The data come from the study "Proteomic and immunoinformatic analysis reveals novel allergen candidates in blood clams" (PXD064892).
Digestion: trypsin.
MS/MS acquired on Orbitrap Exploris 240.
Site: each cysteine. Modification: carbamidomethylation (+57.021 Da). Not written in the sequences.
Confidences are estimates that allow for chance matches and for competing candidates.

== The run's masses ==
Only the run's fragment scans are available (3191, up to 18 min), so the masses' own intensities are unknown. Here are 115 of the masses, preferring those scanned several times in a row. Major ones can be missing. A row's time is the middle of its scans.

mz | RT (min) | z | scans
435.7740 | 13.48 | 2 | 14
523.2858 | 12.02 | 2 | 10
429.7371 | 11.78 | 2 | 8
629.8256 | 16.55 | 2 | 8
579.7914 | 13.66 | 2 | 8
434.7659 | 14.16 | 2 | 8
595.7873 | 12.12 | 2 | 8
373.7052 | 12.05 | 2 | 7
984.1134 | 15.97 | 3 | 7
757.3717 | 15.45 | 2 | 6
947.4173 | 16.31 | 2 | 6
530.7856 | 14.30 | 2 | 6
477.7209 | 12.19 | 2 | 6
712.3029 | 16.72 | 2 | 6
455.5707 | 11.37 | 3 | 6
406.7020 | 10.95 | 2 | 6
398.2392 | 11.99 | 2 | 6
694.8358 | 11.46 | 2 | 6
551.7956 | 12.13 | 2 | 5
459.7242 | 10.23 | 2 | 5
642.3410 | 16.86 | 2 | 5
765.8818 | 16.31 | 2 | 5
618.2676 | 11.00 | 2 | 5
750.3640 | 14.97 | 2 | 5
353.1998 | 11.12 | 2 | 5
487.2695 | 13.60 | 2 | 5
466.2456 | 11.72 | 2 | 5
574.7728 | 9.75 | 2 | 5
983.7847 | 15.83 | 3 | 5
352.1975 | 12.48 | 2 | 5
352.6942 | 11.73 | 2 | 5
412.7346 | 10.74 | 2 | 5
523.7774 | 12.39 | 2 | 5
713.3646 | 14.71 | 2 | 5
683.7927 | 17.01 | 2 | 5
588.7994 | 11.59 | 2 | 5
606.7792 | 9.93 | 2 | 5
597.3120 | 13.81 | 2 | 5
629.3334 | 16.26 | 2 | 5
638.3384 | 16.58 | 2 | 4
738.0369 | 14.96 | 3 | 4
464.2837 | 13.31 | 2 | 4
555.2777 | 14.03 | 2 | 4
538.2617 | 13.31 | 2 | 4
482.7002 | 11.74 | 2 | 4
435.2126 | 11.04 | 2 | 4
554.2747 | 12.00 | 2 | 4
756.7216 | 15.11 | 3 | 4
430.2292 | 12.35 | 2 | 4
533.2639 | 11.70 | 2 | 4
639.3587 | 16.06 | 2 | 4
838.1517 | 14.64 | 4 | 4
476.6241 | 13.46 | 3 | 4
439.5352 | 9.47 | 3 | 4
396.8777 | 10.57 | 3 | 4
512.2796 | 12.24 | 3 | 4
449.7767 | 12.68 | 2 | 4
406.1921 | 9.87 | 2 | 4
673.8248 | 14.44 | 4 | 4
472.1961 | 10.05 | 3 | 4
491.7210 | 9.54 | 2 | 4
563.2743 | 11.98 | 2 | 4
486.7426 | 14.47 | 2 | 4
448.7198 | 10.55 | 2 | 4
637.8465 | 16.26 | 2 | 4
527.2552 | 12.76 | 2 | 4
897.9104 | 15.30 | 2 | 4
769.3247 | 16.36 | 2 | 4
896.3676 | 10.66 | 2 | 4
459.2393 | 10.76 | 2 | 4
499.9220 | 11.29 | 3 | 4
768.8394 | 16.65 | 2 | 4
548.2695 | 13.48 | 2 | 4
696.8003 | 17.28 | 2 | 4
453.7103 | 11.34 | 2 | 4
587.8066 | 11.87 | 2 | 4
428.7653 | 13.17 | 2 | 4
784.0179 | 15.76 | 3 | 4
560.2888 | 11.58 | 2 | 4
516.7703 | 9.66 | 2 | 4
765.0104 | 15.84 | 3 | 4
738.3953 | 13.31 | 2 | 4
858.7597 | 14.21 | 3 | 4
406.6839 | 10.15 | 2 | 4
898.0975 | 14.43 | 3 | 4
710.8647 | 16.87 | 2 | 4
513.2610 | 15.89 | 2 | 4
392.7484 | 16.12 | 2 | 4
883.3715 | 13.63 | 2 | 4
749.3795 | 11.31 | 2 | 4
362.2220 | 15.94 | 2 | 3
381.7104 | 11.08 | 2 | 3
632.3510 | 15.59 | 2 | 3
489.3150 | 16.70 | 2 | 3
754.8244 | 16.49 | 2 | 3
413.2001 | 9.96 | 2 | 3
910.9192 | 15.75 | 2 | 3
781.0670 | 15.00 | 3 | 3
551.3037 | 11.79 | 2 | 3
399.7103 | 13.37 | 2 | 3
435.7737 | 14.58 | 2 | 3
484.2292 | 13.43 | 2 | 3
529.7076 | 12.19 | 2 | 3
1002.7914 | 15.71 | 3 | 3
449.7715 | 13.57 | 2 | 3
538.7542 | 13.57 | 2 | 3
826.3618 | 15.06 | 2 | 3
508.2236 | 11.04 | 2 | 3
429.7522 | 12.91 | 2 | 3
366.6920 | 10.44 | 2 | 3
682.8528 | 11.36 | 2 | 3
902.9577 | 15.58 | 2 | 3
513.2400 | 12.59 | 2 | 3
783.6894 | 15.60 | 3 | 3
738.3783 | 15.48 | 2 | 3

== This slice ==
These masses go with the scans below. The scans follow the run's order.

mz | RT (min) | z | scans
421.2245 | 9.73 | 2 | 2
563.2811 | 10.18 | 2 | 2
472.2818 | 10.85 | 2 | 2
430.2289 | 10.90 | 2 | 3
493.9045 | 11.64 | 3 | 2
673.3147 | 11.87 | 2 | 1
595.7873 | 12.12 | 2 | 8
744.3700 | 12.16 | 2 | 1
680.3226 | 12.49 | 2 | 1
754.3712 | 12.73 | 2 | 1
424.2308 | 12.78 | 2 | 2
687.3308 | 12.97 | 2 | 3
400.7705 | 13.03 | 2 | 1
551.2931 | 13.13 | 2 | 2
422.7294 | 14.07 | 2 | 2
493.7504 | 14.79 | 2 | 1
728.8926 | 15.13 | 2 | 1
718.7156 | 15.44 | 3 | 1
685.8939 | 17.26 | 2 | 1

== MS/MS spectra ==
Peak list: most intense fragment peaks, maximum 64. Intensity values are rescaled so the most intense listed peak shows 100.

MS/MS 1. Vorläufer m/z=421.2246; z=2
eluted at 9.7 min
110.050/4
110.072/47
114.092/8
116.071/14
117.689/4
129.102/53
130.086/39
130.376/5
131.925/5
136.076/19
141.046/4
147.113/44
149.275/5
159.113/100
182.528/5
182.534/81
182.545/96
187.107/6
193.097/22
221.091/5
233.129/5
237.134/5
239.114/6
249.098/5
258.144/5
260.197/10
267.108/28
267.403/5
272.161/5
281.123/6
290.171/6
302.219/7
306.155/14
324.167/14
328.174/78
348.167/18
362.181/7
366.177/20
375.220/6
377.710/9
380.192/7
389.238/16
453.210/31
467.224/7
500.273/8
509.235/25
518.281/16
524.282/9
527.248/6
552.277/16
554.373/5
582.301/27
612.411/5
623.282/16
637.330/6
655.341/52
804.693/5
Putative peptide: SVHEVE[Methyl]K (prob. 0.90)
Ion assignments: imm(H) at 110.072; y1-H2O at 129.102; y1-NH3 at 130.086; y1 at 147.113; a2 at 159.113; b2 at 187.107; internal VH at 237.134; internal HE-CO at 239.114; internal HE-H2O at 249.098; internal HE at 267.108; y2-H2O at 272.161; y2 at 290.171; b3-H2O at 306.155; b3 at 324.167; y5++ at 328.174; internal VHE-H2O at 348.167; internal VHE at 366.177; y6++ at 377.710; y3 at 389.238; b4 at 453.210; y4-H2O at 500.273; internal HEVE[Methyl] at 509.235; y4 at 518.281; a5 at 524.282; b5 at 552.277; y5-H2O at 637.330; y5 at 655.341

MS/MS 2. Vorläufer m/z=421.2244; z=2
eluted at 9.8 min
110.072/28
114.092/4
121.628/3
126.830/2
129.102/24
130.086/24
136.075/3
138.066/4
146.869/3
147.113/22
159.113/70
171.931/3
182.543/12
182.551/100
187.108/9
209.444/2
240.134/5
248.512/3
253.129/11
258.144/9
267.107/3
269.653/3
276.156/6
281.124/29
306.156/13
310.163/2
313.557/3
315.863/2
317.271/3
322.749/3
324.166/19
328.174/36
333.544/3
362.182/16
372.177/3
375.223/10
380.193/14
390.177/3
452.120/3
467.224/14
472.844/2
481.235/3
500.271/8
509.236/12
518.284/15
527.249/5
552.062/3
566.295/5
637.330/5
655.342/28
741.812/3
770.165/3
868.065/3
Same precursor as scan 1 and at about the same time. A modification may sit on another residue here, which would move the fragments between the two sites. The peaks in common include scan 1's b2, b3, y1, y4, y5 and y5++.
Putative peptide: SVHE[Methyl]VEK (prob. 0.90)
Ion assignments: imm(H) at 110.072; y1-H2O at 129.102; y1-NH3 at 130.086; y1 at 147.113; a2 at 159.113; b2 at 187.108; internal HE[Methyl]-CO at 253.129; y2-H2O at 258.144; y2 at 276.156; internal HE[Methyl] at 281.124; b3-H2O at 306.156; b3 at 324.166; y5++ at 328.174; internal VHE[Methyl]-H2O at 362.182; internal E[Methyl]VE at 372.177; y3 at 375.223; internal VHE[Methyl] at 380.193; b4 at 467.224; y4-H2O at 500.271; internal HE[Methyl]VE at 509.236; y4 at 518.284; b5 at 566.295; y5-H2O at 637.330; y5 at 655.342

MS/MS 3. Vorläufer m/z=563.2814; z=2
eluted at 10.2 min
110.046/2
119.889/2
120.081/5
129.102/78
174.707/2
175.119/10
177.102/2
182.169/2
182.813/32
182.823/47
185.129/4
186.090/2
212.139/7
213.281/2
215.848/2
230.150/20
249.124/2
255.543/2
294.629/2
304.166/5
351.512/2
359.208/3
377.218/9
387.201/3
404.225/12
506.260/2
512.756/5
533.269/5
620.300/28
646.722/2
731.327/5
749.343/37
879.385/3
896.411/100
Putative peptide: SK[Methyl]FESEGTAR (prob. 0.70)
Ion assignments: imm(F) at 120.081; y1 at 175.119; b2-H2O at 212.139; b2 at 230.150; b3-H2O at 359.208; b3 at 377.218; y4-NH3 at 387.201; y4 at 404.225; b4 at 506.260; y5 at 533.269; y6 at 620.300; y7-H2O at 731.327; y7 at 749.343; y8-NH3 at 879.385; y8 at 896.411

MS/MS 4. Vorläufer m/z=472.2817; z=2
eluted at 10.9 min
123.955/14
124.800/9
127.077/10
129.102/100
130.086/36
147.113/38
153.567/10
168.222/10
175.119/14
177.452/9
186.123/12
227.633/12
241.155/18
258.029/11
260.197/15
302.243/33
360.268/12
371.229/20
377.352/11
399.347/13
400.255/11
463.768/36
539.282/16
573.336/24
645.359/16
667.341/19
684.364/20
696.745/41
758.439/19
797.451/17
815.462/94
Putative peptide: unknown

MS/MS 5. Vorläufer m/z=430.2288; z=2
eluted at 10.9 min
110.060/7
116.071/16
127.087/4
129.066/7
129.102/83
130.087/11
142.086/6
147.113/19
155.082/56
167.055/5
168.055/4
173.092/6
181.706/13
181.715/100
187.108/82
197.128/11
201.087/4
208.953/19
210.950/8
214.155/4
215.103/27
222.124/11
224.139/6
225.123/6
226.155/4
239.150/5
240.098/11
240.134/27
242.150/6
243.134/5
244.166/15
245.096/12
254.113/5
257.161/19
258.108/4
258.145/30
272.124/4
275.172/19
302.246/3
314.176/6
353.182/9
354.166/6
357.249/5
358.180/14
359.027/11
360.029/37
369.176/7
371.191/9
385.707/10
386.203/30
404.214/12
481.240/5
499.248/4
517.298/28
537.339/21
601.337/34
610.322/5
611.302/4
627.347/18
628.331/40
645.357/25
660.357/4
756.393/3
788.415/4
Putative peptide: AE[Methyl]QLEQK (prob. 0.90)
Ion assignments: y1-H2O at 129.102; y1-NH3 at 130.087; y1 at 147.113; a2 at 187.108; b2 at 215.103; y2-H2O at 257.161; y2-NH3 at 258.145; y2 at 275.172; y5-H2O++ at 314.176; internal QLE-H2O at 353.182; internal QLE at 371.191; y6-H2O++ at 385.707; y3-H2O at 386.203; y3 at 404.214; internal QLEQ at 499.248; y4 at 517.298; y5-H2O at 627.347; y5-NH3 at 628.331; y5 at 645.357; y6 at 788.415

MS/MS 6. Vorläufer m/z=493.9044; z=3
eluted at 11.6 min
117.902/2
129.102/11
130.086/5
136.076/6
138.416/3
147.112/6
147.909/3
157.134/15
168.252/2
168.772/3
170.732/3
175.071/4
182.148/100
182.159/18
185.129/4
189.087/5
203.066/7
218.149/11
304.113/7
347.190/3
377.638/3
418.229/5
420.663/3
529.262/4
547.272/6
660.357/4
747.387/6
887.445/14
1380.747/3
Putative peptide: ALDSM[Oxidation]QASLEAEAK (prob. 0.99)
Ion assignments: y1-H2O at 129.102; y1-NH3 at 130.086; y1 at 147.112; a2 at 157.134; b2 at 185.129; y2 at 218.149; y3 at 347.190; y4 at 418.229; y5-H2O at 529.262; y5 at 547.272; y6 at 660.357; y7 at 747.387

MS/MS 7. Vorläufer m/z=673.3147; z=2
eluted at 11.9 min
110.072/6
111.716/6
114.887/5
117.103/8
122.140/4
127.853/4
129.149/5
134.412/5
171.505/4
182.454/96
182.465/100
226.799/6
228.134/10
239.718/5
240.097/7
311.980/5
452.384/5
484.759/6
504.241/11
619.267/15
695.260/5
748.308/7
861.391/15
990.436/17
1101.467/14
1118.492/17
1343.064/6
Putative peptide: VQQELEDAEER (prob. 0.99)
Ion assignments: b2 at 228.134; y4 at 504.241; y5 at 619.267; y6 at 748.308; y7 at 861.391; y8 at 990.436; y9-NH3 at 1101.467; y9 at 1118.492

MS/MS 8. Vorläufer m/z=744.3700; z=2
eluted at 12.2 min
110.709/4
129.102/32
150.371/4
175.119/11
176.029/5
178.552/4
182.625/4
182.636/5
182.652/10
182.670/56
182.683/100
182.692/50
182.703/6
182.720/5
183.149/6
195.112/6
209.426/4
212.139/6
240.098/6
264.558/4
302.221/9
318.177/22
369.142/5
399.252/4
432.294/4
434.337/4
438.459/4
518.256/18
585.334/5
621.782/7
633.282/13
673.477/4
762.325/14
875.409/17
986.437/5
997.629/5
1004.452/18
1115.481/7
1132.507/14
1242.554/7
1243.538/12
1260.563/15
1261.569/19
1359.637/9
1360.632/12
Putative peptide: KVQQELEDAEE[Methyl]R (prob. 0.85)
Ion assignments: y1 at 175.119; y2 at 318.177; y4 at 518.256; y10-H2O++ at 621.782; y5 at 633.282; y6 at 762.325; y7 at 875.409; y8-H2O at 986.437; y8 at 1004.452; y9-NH3 at 1115.481; y9 at 1132.507; y10-H2O at 1242.554; y10-NH3 at 1243.538; y10 at 1260.563; y10 iso1 at 1261.569; y11 at 1359.637; y11 iso1 at 1360.632

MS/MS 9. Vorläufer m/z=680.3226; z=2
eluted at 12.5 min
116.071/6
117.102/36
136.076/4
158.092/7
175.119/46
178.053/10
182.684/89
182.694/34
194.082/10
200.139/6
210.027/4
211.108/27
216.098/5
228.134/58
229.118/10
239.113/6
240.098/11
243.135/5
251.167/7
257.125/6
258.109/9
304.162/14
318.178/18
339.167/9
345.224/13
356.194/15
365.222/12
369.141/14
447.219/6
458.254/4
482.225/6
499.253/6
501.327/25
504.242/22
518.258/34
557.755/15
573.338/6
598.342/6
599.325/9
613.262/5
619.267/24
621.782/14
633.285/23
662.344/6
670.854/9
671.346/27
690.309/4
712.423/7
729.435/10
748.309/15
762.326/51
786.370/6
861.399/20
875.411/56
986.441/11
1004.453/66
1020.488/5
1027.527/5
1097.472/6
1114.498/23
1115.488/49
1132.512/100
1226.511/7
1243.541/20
Putative peptide: VQQELEDAE[Methyl]ER (prob. 0.35); or VQQELEDAEE[Methyl]R (prob. 0.30); or VQQE[Methyl]LEDAEER (prob. 0.25)
Ion assignments (top candidate): y1-NH3 at 158.092; y1 at 175.119; a2 at 200.139; b2-NH3 at 211.108; b2 at 228.134; internal QE-H2O at 240.098; internal EL at 243.135; internal QQ at 257.125; internal QE at 258.109; y2 at 304.162; b3-NH3 at 339.167; b3 at 356.194; y3 at 447.219; internal QQEL at 499.253; y4 at 518.258; y9-H2O++ at 557.755; y10-H2O++ at 621.782; y5 at 633.285; y6 at 762.326; y7 at 875.411; y8-H2O at 986.441; y8 at 1004.453; y9-H2O at 1114.498; y9-NH3 at 1115.488; y9 at 1132.512; y10-NH3 at 1243.541

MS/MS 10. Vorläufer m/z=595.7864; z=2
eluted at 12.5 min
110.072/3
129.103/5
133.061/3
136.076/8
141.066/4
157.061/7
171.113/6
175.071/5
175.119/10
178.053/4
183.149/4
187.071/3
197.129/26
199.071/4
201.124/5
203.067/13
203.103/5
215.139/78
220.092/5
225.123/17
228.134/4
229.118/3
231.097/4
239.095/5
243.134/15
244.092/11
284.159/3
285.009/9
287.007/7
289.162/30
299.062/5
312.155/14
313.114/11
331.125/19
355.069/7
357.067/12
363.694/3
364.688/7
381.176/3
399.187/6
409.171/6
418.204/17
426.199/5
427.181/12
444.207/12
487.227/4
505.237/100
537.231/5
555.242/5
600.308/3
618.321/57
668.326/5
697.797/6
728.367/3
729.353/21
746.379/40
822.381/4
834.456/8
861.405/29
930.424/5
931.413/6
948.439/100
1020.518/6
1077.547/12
Putative peptide: unassigned

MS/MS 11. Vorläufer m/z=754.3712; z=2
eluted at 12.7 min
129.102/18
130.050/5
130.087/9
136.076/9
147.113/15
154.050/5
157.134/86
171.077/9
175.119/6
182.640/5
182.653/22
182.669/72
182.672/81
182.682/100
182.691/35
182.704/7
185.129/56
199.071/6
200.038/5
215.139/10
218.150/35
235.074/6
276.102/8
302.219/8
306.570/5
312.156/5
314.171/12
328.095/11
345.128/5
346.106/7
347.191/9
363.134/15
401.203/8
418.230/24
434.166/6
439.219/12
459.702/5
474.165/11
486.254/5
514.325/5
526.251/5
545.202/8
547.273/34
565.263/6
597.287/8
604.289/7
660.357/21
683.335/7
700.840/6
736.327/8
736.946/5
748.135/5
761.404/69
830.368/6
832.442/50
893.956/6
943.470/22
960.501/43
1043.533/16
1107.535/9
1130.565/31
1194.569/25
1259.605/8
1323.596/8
Putative peptide: none found

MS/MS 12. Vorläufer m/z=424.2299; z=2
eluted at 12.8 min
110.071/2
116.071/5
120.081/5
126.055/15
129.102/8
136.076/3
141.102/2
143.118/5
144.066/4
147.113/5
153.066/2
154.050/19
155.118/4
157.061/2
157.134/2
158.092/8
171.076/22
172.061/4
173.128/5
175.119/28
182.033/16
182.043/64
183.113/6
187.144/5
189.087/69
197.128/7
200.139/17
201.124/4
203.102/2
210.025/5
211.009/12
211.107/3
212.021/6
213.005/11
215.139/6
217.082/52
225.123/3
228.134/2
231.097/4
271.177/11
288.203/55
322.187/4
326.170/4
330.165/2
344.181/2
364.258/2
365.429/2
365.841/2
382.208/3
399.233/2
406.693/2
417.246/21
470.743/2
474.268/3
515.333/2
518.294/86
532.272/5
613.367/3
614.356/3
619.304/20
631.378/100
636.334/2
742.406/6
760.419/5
Putative peptide: SEITELR (prob. 0.90)
Ion assignments: y1-NH3 at 158.092; y1 at 175.119; internal IT-CO at 187.144; a2 at 189.087; internal IT-H2O at 197.128; internal TE-CO at 203.102; internal IT at 215.139; b2 at 217.082; internal TE at 231.097; y2-NH3 at 271.177; y2 at 288.203; internal EIT-H2O at 326.170; b3 at 330.165; internal EIT at 344.181; y3-H2O at 399.233; y3 at 417.246; y4 at 518.294; y5-H2O at 613.367; y5-NH3 at 614.356; y5 at 631.378; y6-H2O at 742.406; y6 at 760.419

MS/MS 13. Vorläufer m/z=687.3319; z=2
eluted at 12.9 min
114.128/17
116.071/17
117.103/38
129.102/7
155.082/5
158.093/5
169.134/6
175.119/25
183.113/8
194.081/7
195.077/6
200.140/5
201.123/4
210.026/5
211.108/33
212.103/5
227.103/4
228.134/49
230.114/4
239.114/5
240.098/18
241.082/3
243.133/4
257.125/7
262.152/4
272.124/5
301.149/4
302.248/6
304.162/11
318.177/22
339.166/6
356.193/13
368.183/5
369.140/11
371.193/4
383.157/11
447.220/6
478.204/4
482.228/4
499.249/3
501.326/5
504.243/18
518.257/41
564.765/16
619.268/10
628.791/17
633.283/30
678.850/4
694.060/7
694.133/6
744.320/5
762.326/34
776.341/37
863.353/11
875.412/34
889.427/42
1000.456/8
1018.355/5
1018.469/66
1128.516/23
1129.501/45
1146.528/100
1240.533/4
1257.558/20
Against scan 7, the neutral mass is about 28.03 Da heavier. Shared peaks include that scan's b2. Moved by the same mass: scan 7's y8 to 1018.469, y9 to 1146.528.
Putative peptide: VQQE[Methyl]LEDAEE[Methyl]R (prob. 0.75); or VQQE[Methyl]LEDAE[Methyl]ER (prob. 0.15)
Ion assignments (top candidate): y1-NH3 at 158.093; y1 at 175.119; a2 at 200.140; b2-NH3 at 211.108; b2 at 228.134; internal LE at 243.133; internal QQ at 257.125; internal QE[Methyl] at 272.124; y2-NH3 at 301.149; y2 at 318.177; b3-NH3 at 339.166; b3 at 356.193; y3 at 447.220; b4-NH3 at 482.228; b4 at 499.249; y4 at 518.257; y9-H2O++ at 564.765; y10-H2O++ at 628.791; y5 at 633.283; y6-H2O at 744.320; y6 at 762.326; y7 at 875.412; y8-H2O at 1000.456; y8 at 1018.469; y9-H2O at 1128.516; y9-NH3 at 1129.501; y9 at 1146.528; y10-NH3 at 1257.558

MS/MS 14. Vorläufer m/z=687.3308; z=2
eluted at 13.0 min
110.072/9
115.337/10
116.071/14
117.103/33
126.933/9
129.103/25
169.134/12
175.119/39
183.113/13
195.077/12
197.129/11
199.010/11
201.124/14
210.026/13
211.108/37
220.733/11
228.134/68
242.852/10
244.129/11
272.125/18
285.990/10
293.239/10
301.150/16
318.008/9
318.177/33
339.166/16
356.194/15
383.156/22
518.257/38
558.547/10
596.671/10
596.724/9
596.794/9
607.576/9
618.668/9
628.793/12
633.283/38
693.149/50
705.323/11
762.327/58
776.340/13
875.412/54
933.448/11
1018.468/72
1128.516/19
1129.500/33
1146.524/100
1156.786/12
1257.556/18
Against scan 7, this peptide measures about 28.03 Da heavier. Recurring here: scan 7's b2. Shifted by that mass: scan 7's y8 to 1018.468, y9 to 1146.524.
Putative peptide: VQQE[Methyl]LEDAEE[Methyl]R (prob. 0.90)
Ion assignments: y1 at 175.119; b2-NH3 at 211.108; b2 at 228.134; internal QE[Methyl]-CO at 244.129; internal QE[Methyl] at 272.125; y2-NH3 at 301.150; y2 at 318.177; b3-NH3 at 339.166; b3 at 356.194; y4 at 518.257; y10-H2O++ at 628.793; y5 at 633.283; y6 at 762.327; y7 at 875.412; y8 at 1018.468; y9-H2O at 1128.516; y9-NH3 at 1129.500; y9 at 1146.524; y10-NH3 at 1257.556

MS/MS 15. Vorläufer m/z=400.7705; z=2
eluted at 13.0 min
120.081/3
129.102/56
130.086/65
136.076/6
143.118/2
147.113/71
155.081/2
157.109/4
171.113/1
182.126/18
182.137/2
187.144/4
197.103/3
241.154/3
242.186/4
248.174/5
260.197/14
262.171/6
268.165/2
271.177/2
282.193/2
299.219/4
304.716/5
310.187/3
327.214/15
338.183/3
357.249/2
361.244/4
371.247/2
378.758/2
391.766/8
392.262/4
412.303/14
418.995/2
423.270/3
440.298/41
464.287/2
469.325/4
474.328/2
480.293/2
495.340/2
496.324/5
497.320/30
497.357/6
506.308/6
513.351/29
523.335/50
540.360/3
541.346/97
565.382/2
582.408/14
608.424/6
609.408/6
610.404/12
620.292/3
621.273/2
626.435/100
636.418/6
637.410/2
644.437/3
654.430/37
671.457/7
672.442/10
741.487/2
Putative peptide: RGILTLK (prob. 0.80)
Ion assignments: y1-H2O at 129.102; y1-NH3 at 130.086; internal GI-CO at 143.118; y1 at 147.113; internal GI at 171.113; b2-NH3 at 197.103; y2-H2O at 242.186; y2 at 260.197; b5-H2O++ at 262.171; b5++ at 271.177; a3 at 299.219; b3-NH3 at 310.187; b3 at 327.214; y3 at 361.244; precursor-H2O++ at 391.766; precursor-NH3++ at 392.262; a4 at 412.303; b4-NH3 at 423.270; b4 at 440.298; y4 at 474.328; a5 at 513.351; b5-H2O at 523.335; b5 at 541.346; a6 at 626.435; b6-H2O at 636.418; y6 at 644.437; b6 at 654.430

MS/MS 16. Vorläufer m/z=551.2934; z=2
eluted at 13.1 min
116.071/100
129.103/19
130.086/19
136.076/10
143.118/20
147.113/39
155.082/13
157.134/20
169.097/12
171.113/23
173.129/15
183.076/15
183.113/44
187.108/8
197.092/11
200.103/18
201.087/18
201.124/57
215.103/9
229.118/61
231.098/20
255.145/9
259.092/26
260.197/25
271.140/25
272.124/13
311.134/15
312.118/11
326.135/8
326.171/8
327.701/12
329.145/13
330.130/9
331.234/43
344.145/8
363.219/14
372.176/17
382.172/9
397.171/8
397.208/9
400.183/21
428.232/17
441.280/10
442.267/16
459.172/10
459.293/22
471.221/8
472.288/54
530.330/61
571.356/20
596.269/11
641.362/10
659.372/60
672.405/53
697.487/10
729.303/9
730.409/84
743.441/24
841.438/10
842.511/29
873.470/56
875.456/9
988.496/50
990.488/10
Putative peptide: LDE[Methyl]AEAQALK (prob. 0.85)
Ion assignments: y1-H2O at 129.103; y1-NH3 at 130.086; y1 at 147.113; internal AE-H2O at 183.076; internal E[Methyl]A-CO at 187.108; internal E[Methyl]A-H2O at 197.092; internal AQ at 200.103; internal AE at 201.087; a2 at 201.124; internal E[Methyl]A at 215.103; b2 at 229.118; internal DE[Methyl]-CO at 231.098; internal DE[Methyl] at 259.092; y2 at 260.197; internal AQA at 271.140; internal AEA at 272.124; internal EAQ-H2O at 311.134; internal DE[Methyl]A-H2O at 312.118; internal E[Methyl]AE-H2O at 326.135; internal EAQ at 329.145; internal DE[Methyl]A at 330.130; y3 at 331.234; internal E[Methyl]AE at 344.145; b3 at 372.176; internal AEAQ at 400.183; y8-H2O++ at 428.232; y4-H2O at 441.280; y4-NH3 at 442.267; internal DE[Methyl]AE at 459.172; y4 at 459.293; y5 at 530.330; y6-H2O at 641.362; y6 at 659.372; y7 at 730.409; y8 at 873.470; y9 at 988.496

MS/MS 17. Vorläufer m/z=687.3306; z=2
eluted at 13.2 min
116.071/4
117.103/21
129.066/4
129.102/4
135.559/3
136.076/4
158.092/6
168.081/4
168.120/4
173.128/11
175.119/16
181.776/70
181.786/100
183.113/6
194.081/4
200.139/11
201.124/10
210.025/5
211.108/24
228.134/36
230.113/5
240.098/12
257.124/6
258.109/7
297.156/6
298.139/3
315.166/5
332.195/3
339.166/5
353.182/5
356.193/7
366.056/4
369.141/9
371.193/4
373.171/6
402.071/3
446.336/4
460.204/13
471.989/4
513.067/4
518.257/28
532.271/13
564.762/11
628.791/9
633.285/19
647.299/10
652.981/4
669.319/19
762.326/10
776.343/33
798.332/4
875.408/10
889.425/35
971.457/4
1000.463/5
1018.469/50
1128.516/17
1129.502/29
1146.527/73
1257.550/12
Putative peptide: VQQELE[Methyl]DAE[Methyl]ER (prob. 0.35); or VQQELE[Methyl]DAEE[Methyl]R (prob. 0.35); or VQQELEDAE[Methyl]E[Methyl]R (prob. 0.05)
Ion assignments (top candidate): y1-NH3 at 158.092; y1 at 175.119; a2 at 200.139; b2-NH3 at 211.108; b2 at 228.134; internal QE-CO at 230.113; internal QE-H2O at 240.098; internal QQ at 257.124; internal QE at 258.109; b3-NH3 at 339.166; internal QEL-H2O at 353.182; b3 at 356.193; internal QEL at 371.193; y4 at 518.257; y9-H2O++ at 564.762; y10-H2O++ at 628.791; y5 at 633.285; y6 at 776.343; y7 at 889.425; y8-H2O at 1000.463; y8 at 1018.469; y9-H2O at 1128.516; y9-NH3 at 1129.502; y9 at 1146.527; y10-NH3 at 1257.550

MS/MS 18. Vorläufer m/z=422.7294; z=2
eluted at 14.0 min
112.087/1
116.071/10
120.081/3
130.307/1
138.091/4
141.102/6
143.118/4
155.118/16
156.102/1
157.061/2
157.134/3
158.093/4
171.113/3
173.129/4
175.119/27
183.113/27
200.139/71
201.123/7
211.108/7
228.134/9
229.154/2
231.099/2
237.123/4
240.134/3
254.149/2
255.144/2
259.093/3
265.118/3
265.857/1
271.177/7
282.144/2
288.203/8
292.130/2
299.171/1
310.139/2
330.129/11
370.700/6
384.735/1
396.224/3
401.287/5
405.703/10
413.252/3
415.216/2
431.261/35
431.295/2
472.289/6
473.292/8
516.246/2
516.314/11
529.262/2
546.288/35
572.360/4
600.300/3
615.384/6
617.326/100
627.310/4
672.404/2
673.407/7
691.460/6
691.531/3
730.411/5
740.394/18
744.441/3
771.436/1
Putative peptide: NLADE[Methyl]IR (prob. 0.90)
Ion assignments: imm(R-NH3) at 112.087; y1-NH3 at 158.093; y1 at 175.119; a2 at 200.139; b2-NH3 at 211.108; b2 at 228.134; internal DE[Methyl]-CO at 231.099; internal DE[Methyl] at 259.093; a3 at 271.177; b3-NH3 at 282.144; y2 at 288.203; b3 at 299.171; internal ADE[Methyl] at 330.129; y3-H2O at 413.252; y3 at 431.261; y4-NH3 at 529.262; y4 at 546.288; y5-NH3 at 600.300; y5 at 617.326; y6 at 730.411

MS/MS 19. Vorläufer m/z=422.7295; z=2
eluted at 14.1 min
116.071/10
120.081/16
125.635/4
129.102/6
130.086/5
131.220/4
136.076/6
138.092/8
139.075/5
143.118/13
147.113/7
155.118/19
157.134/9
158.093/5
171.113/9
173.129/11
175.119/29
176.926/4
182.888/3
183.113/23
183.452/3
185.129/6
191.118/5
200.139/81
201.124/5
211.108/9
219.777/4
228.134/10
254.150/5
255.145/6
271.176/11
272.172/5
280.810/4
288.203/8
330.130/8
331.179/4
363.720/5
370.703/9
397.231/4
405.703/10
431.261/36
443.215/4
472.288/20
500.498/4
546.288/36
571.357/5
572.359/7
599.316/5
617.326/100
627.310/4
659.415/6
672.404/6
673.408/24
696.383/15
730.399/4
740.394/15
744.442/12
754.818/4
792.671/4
The same precursor as scan 18 and at about the same time. Shared peaks include scan 18's b2, y1, y2, y3, y4 and y5.
Putative peptide: NLADE[Methyl]IR (prob. 0.90)
Ion assignments: internal LA-CO at 157.134; y1-NH3 at 158.093; y1 at 175.119; internal LA at 185.129; a2 at 200.139; b2-NH3 at 211.108; b2 at 228.134; a3 at 271.176; y2 at 288.203; internal ADE[Methyl] at 330.130; y3 at 431.261; internal LADE[Methyl] at 443.215; y4 at 546.288; y5-H2O at 599.316; y5 at 617.326

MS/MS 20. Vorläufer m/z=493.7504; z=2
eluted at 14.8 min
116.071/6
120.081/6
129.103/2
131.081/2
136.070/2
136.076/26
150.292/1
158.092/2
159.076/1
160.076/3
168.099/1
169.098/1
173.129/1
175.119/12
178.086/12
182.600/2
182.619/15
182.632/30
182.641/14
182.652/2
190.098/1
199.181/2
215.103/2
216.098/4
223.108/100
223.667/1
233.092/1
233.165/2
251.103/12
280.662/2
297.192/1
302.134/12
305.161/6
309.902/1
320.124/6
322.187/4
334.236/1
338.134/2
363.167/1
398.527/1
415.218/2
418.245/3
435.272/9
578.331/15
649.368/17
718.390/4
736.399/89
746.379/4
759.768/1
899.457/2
Putative peptide: SYSAE[Methyl]LFR (prob. 0.90)
Ion assignments: imm(F) at 120.081; internal SA-CO at 131.081; imm(Y) at 136.076; y1-NH3 at 158.092; internal SA at 159.076; y1 at 175.119; internal AE[Methyl] at 215.103; a2 at 223.108; b2-H2O at 233.092; b2 at 251.103; y4-H2O++ at 280.662; internal SAE[Methyl] at 302.134; y2-NH3 at 305.161; b3-H2O at 320.124; y2 at 322.187; b3 at 338.134; internal SAE[Methyl]L at 415.218; y3-NH3 at 418.245; y3 at 435.272; y4 at 578.331; y5 at 649.368; y6-H2O at 718.390; y6 at 736.399; y7 at 899.457

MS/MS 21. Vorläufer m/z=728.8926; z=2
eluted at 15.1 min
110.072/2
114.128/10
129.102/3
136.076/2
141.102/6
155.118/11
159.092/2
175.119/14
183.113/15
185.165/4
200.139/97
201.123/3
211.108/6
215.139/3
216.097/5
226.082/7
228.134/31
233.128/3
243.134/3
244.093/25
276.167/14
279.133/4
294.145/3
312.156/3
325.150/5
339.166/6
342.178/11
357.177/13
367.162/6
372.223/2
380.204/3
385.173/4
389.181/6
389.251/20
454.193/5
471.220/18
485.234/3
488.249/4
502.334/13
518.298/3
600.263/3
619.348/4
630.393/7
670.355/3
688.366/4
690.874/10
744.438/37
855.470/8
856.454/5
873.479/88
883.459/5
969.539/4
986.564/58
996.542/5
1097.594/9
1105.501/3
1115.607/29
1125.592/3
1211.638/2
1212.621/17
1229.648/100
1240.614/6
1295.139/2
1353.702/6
Putative peptide: no reliable match

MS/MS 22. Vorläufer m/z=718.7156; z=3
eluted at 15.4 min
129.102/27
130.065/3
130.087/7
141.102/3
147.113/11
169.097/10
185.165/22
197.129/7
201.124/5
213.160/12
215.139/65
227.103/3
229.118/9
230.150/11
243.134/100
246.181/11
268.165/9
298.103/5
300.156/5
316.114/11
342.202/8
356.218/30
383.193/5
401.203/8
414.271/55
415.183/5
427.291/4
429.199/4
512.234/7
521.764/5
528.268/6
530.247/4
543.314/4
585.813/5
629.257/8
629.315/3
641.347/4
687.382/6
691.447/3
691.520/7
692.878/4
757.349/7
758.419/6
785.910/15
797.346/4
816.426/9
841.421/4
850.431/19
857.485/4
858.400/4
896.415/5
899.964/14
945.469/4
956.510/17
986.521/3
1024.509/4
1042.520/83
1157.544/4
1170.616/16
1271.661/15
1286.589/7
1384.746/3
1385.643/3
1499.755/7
Putative peptide: LELVEADLTKPESWEPAVK (prob. 0.99)
Ion assignments: y1-H2O at 129.102; y1-NH3 at 130.087; internal PA-CO at 141.102; y1 at 147.113; internal PA at 169.097; internal LV-CO at 185.165; internal VE-CO at 201.124; internal LV at 213.160; a2 at 215.139; internal PE at 227.103; internal VE at 229.118; internal TK at 230.150; b2 at 243.134; y2 at 246.181; internal PAV at 268.165; internal EAD-H2O at 298.103; internal VEA at 300.156; internal EAD at 316.114; internal ELV at 342.202; b3 at 356.218; internal ADLT at 401.203; y4 at 414.271; internal VEAD at 415.183; internal EADL at 429.199; y9++ at 521.764; y5 at 543.314; y10++ at 585.813; internal PESWE at 629.257; y12++ at 692.878; y14++ at 785.910; y7 at 816.426; y15-H2O++ at 841.421; y15++ at 850.431; y16++ at 899.964; y8 at 945.469; y17++ at 956.510; y9-H2O at 1024.509; y9 at 1042.520; y10 at 1170.616; y11 at 1271.661; y12 at 1384.746

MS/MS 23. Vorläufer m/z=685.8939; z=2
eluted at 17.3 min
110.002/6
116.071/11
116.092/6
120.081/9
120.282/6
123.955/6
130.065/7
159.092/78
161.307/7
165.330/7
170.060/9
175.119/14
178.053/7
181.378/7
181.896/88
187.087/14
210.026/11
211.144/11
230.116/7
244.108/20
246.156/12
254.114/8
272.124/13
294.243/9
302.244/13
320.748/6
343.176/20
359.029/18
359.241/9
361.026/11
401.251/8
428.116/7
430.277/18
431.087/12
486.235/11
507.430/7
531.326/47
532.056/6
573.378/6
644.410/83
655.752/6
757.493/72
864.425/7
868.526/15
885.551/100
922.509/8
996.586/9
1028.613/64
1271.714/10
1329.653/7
Putative peptide: VGWE[Methyl]QLLTAIAR (prob. 0.90)
Ion assignments: imm(W) at 159.092; y1 at 175.119; internal GW at 244.108; y2 at 246.156; internal E[Methyl]Q-H2O at 254.114; internal E[Methyl]Q at 272.124; b3 at 343.176; y3 at 359.241; y4 at 430.277; b4 at 486.235; y5 at 531.326; y6 at 644.410; y7 at 757.493; y8-NH3 at 868.526; y8 at 885.551; y9 at 1028.613; y11 at 1271.714

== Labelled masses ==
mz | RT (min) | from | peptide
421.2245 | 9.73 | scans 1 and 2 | SVHE[Methyl]VEK
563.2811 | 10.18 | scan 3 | SK[Methyl]FESEGTAR (uncertain)
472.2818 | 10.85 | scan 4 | unknown
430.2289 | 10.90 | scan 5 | AE[Methyl]QLEQK
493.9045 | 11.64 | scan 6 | ALDSM[Oxidation]QASLEAEAK
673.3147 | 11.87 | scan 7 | VQQELEDAEER
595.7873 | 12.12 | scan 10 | unknown
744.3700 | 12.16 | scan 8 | KVQQELEDAEE[Methyl]R
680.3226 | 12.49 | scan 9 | VQQELEDAE[Methyl]ER (site uncertain)
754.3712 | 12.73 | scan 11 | unknown
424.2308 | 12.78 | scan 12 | SEITELR
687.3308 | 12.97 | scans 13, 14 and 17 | VQQE[Methyl]LEDAEE[Methyl]R
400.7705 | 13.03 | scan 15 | RGILTLK (uncertain)
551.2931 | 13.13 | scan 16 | LDE[Methyl]AEAQALK
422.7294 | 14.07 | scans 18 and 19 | NLADE[Methyl]IR
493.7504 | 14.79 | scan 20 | SYSAE[Methyl]LFR
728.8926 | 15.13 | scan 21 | unknown
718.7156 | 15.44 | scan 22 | LELVEADLTKPESWEPAVK
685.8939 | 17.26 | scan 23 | VGWE[Methyl]QLLTAIAR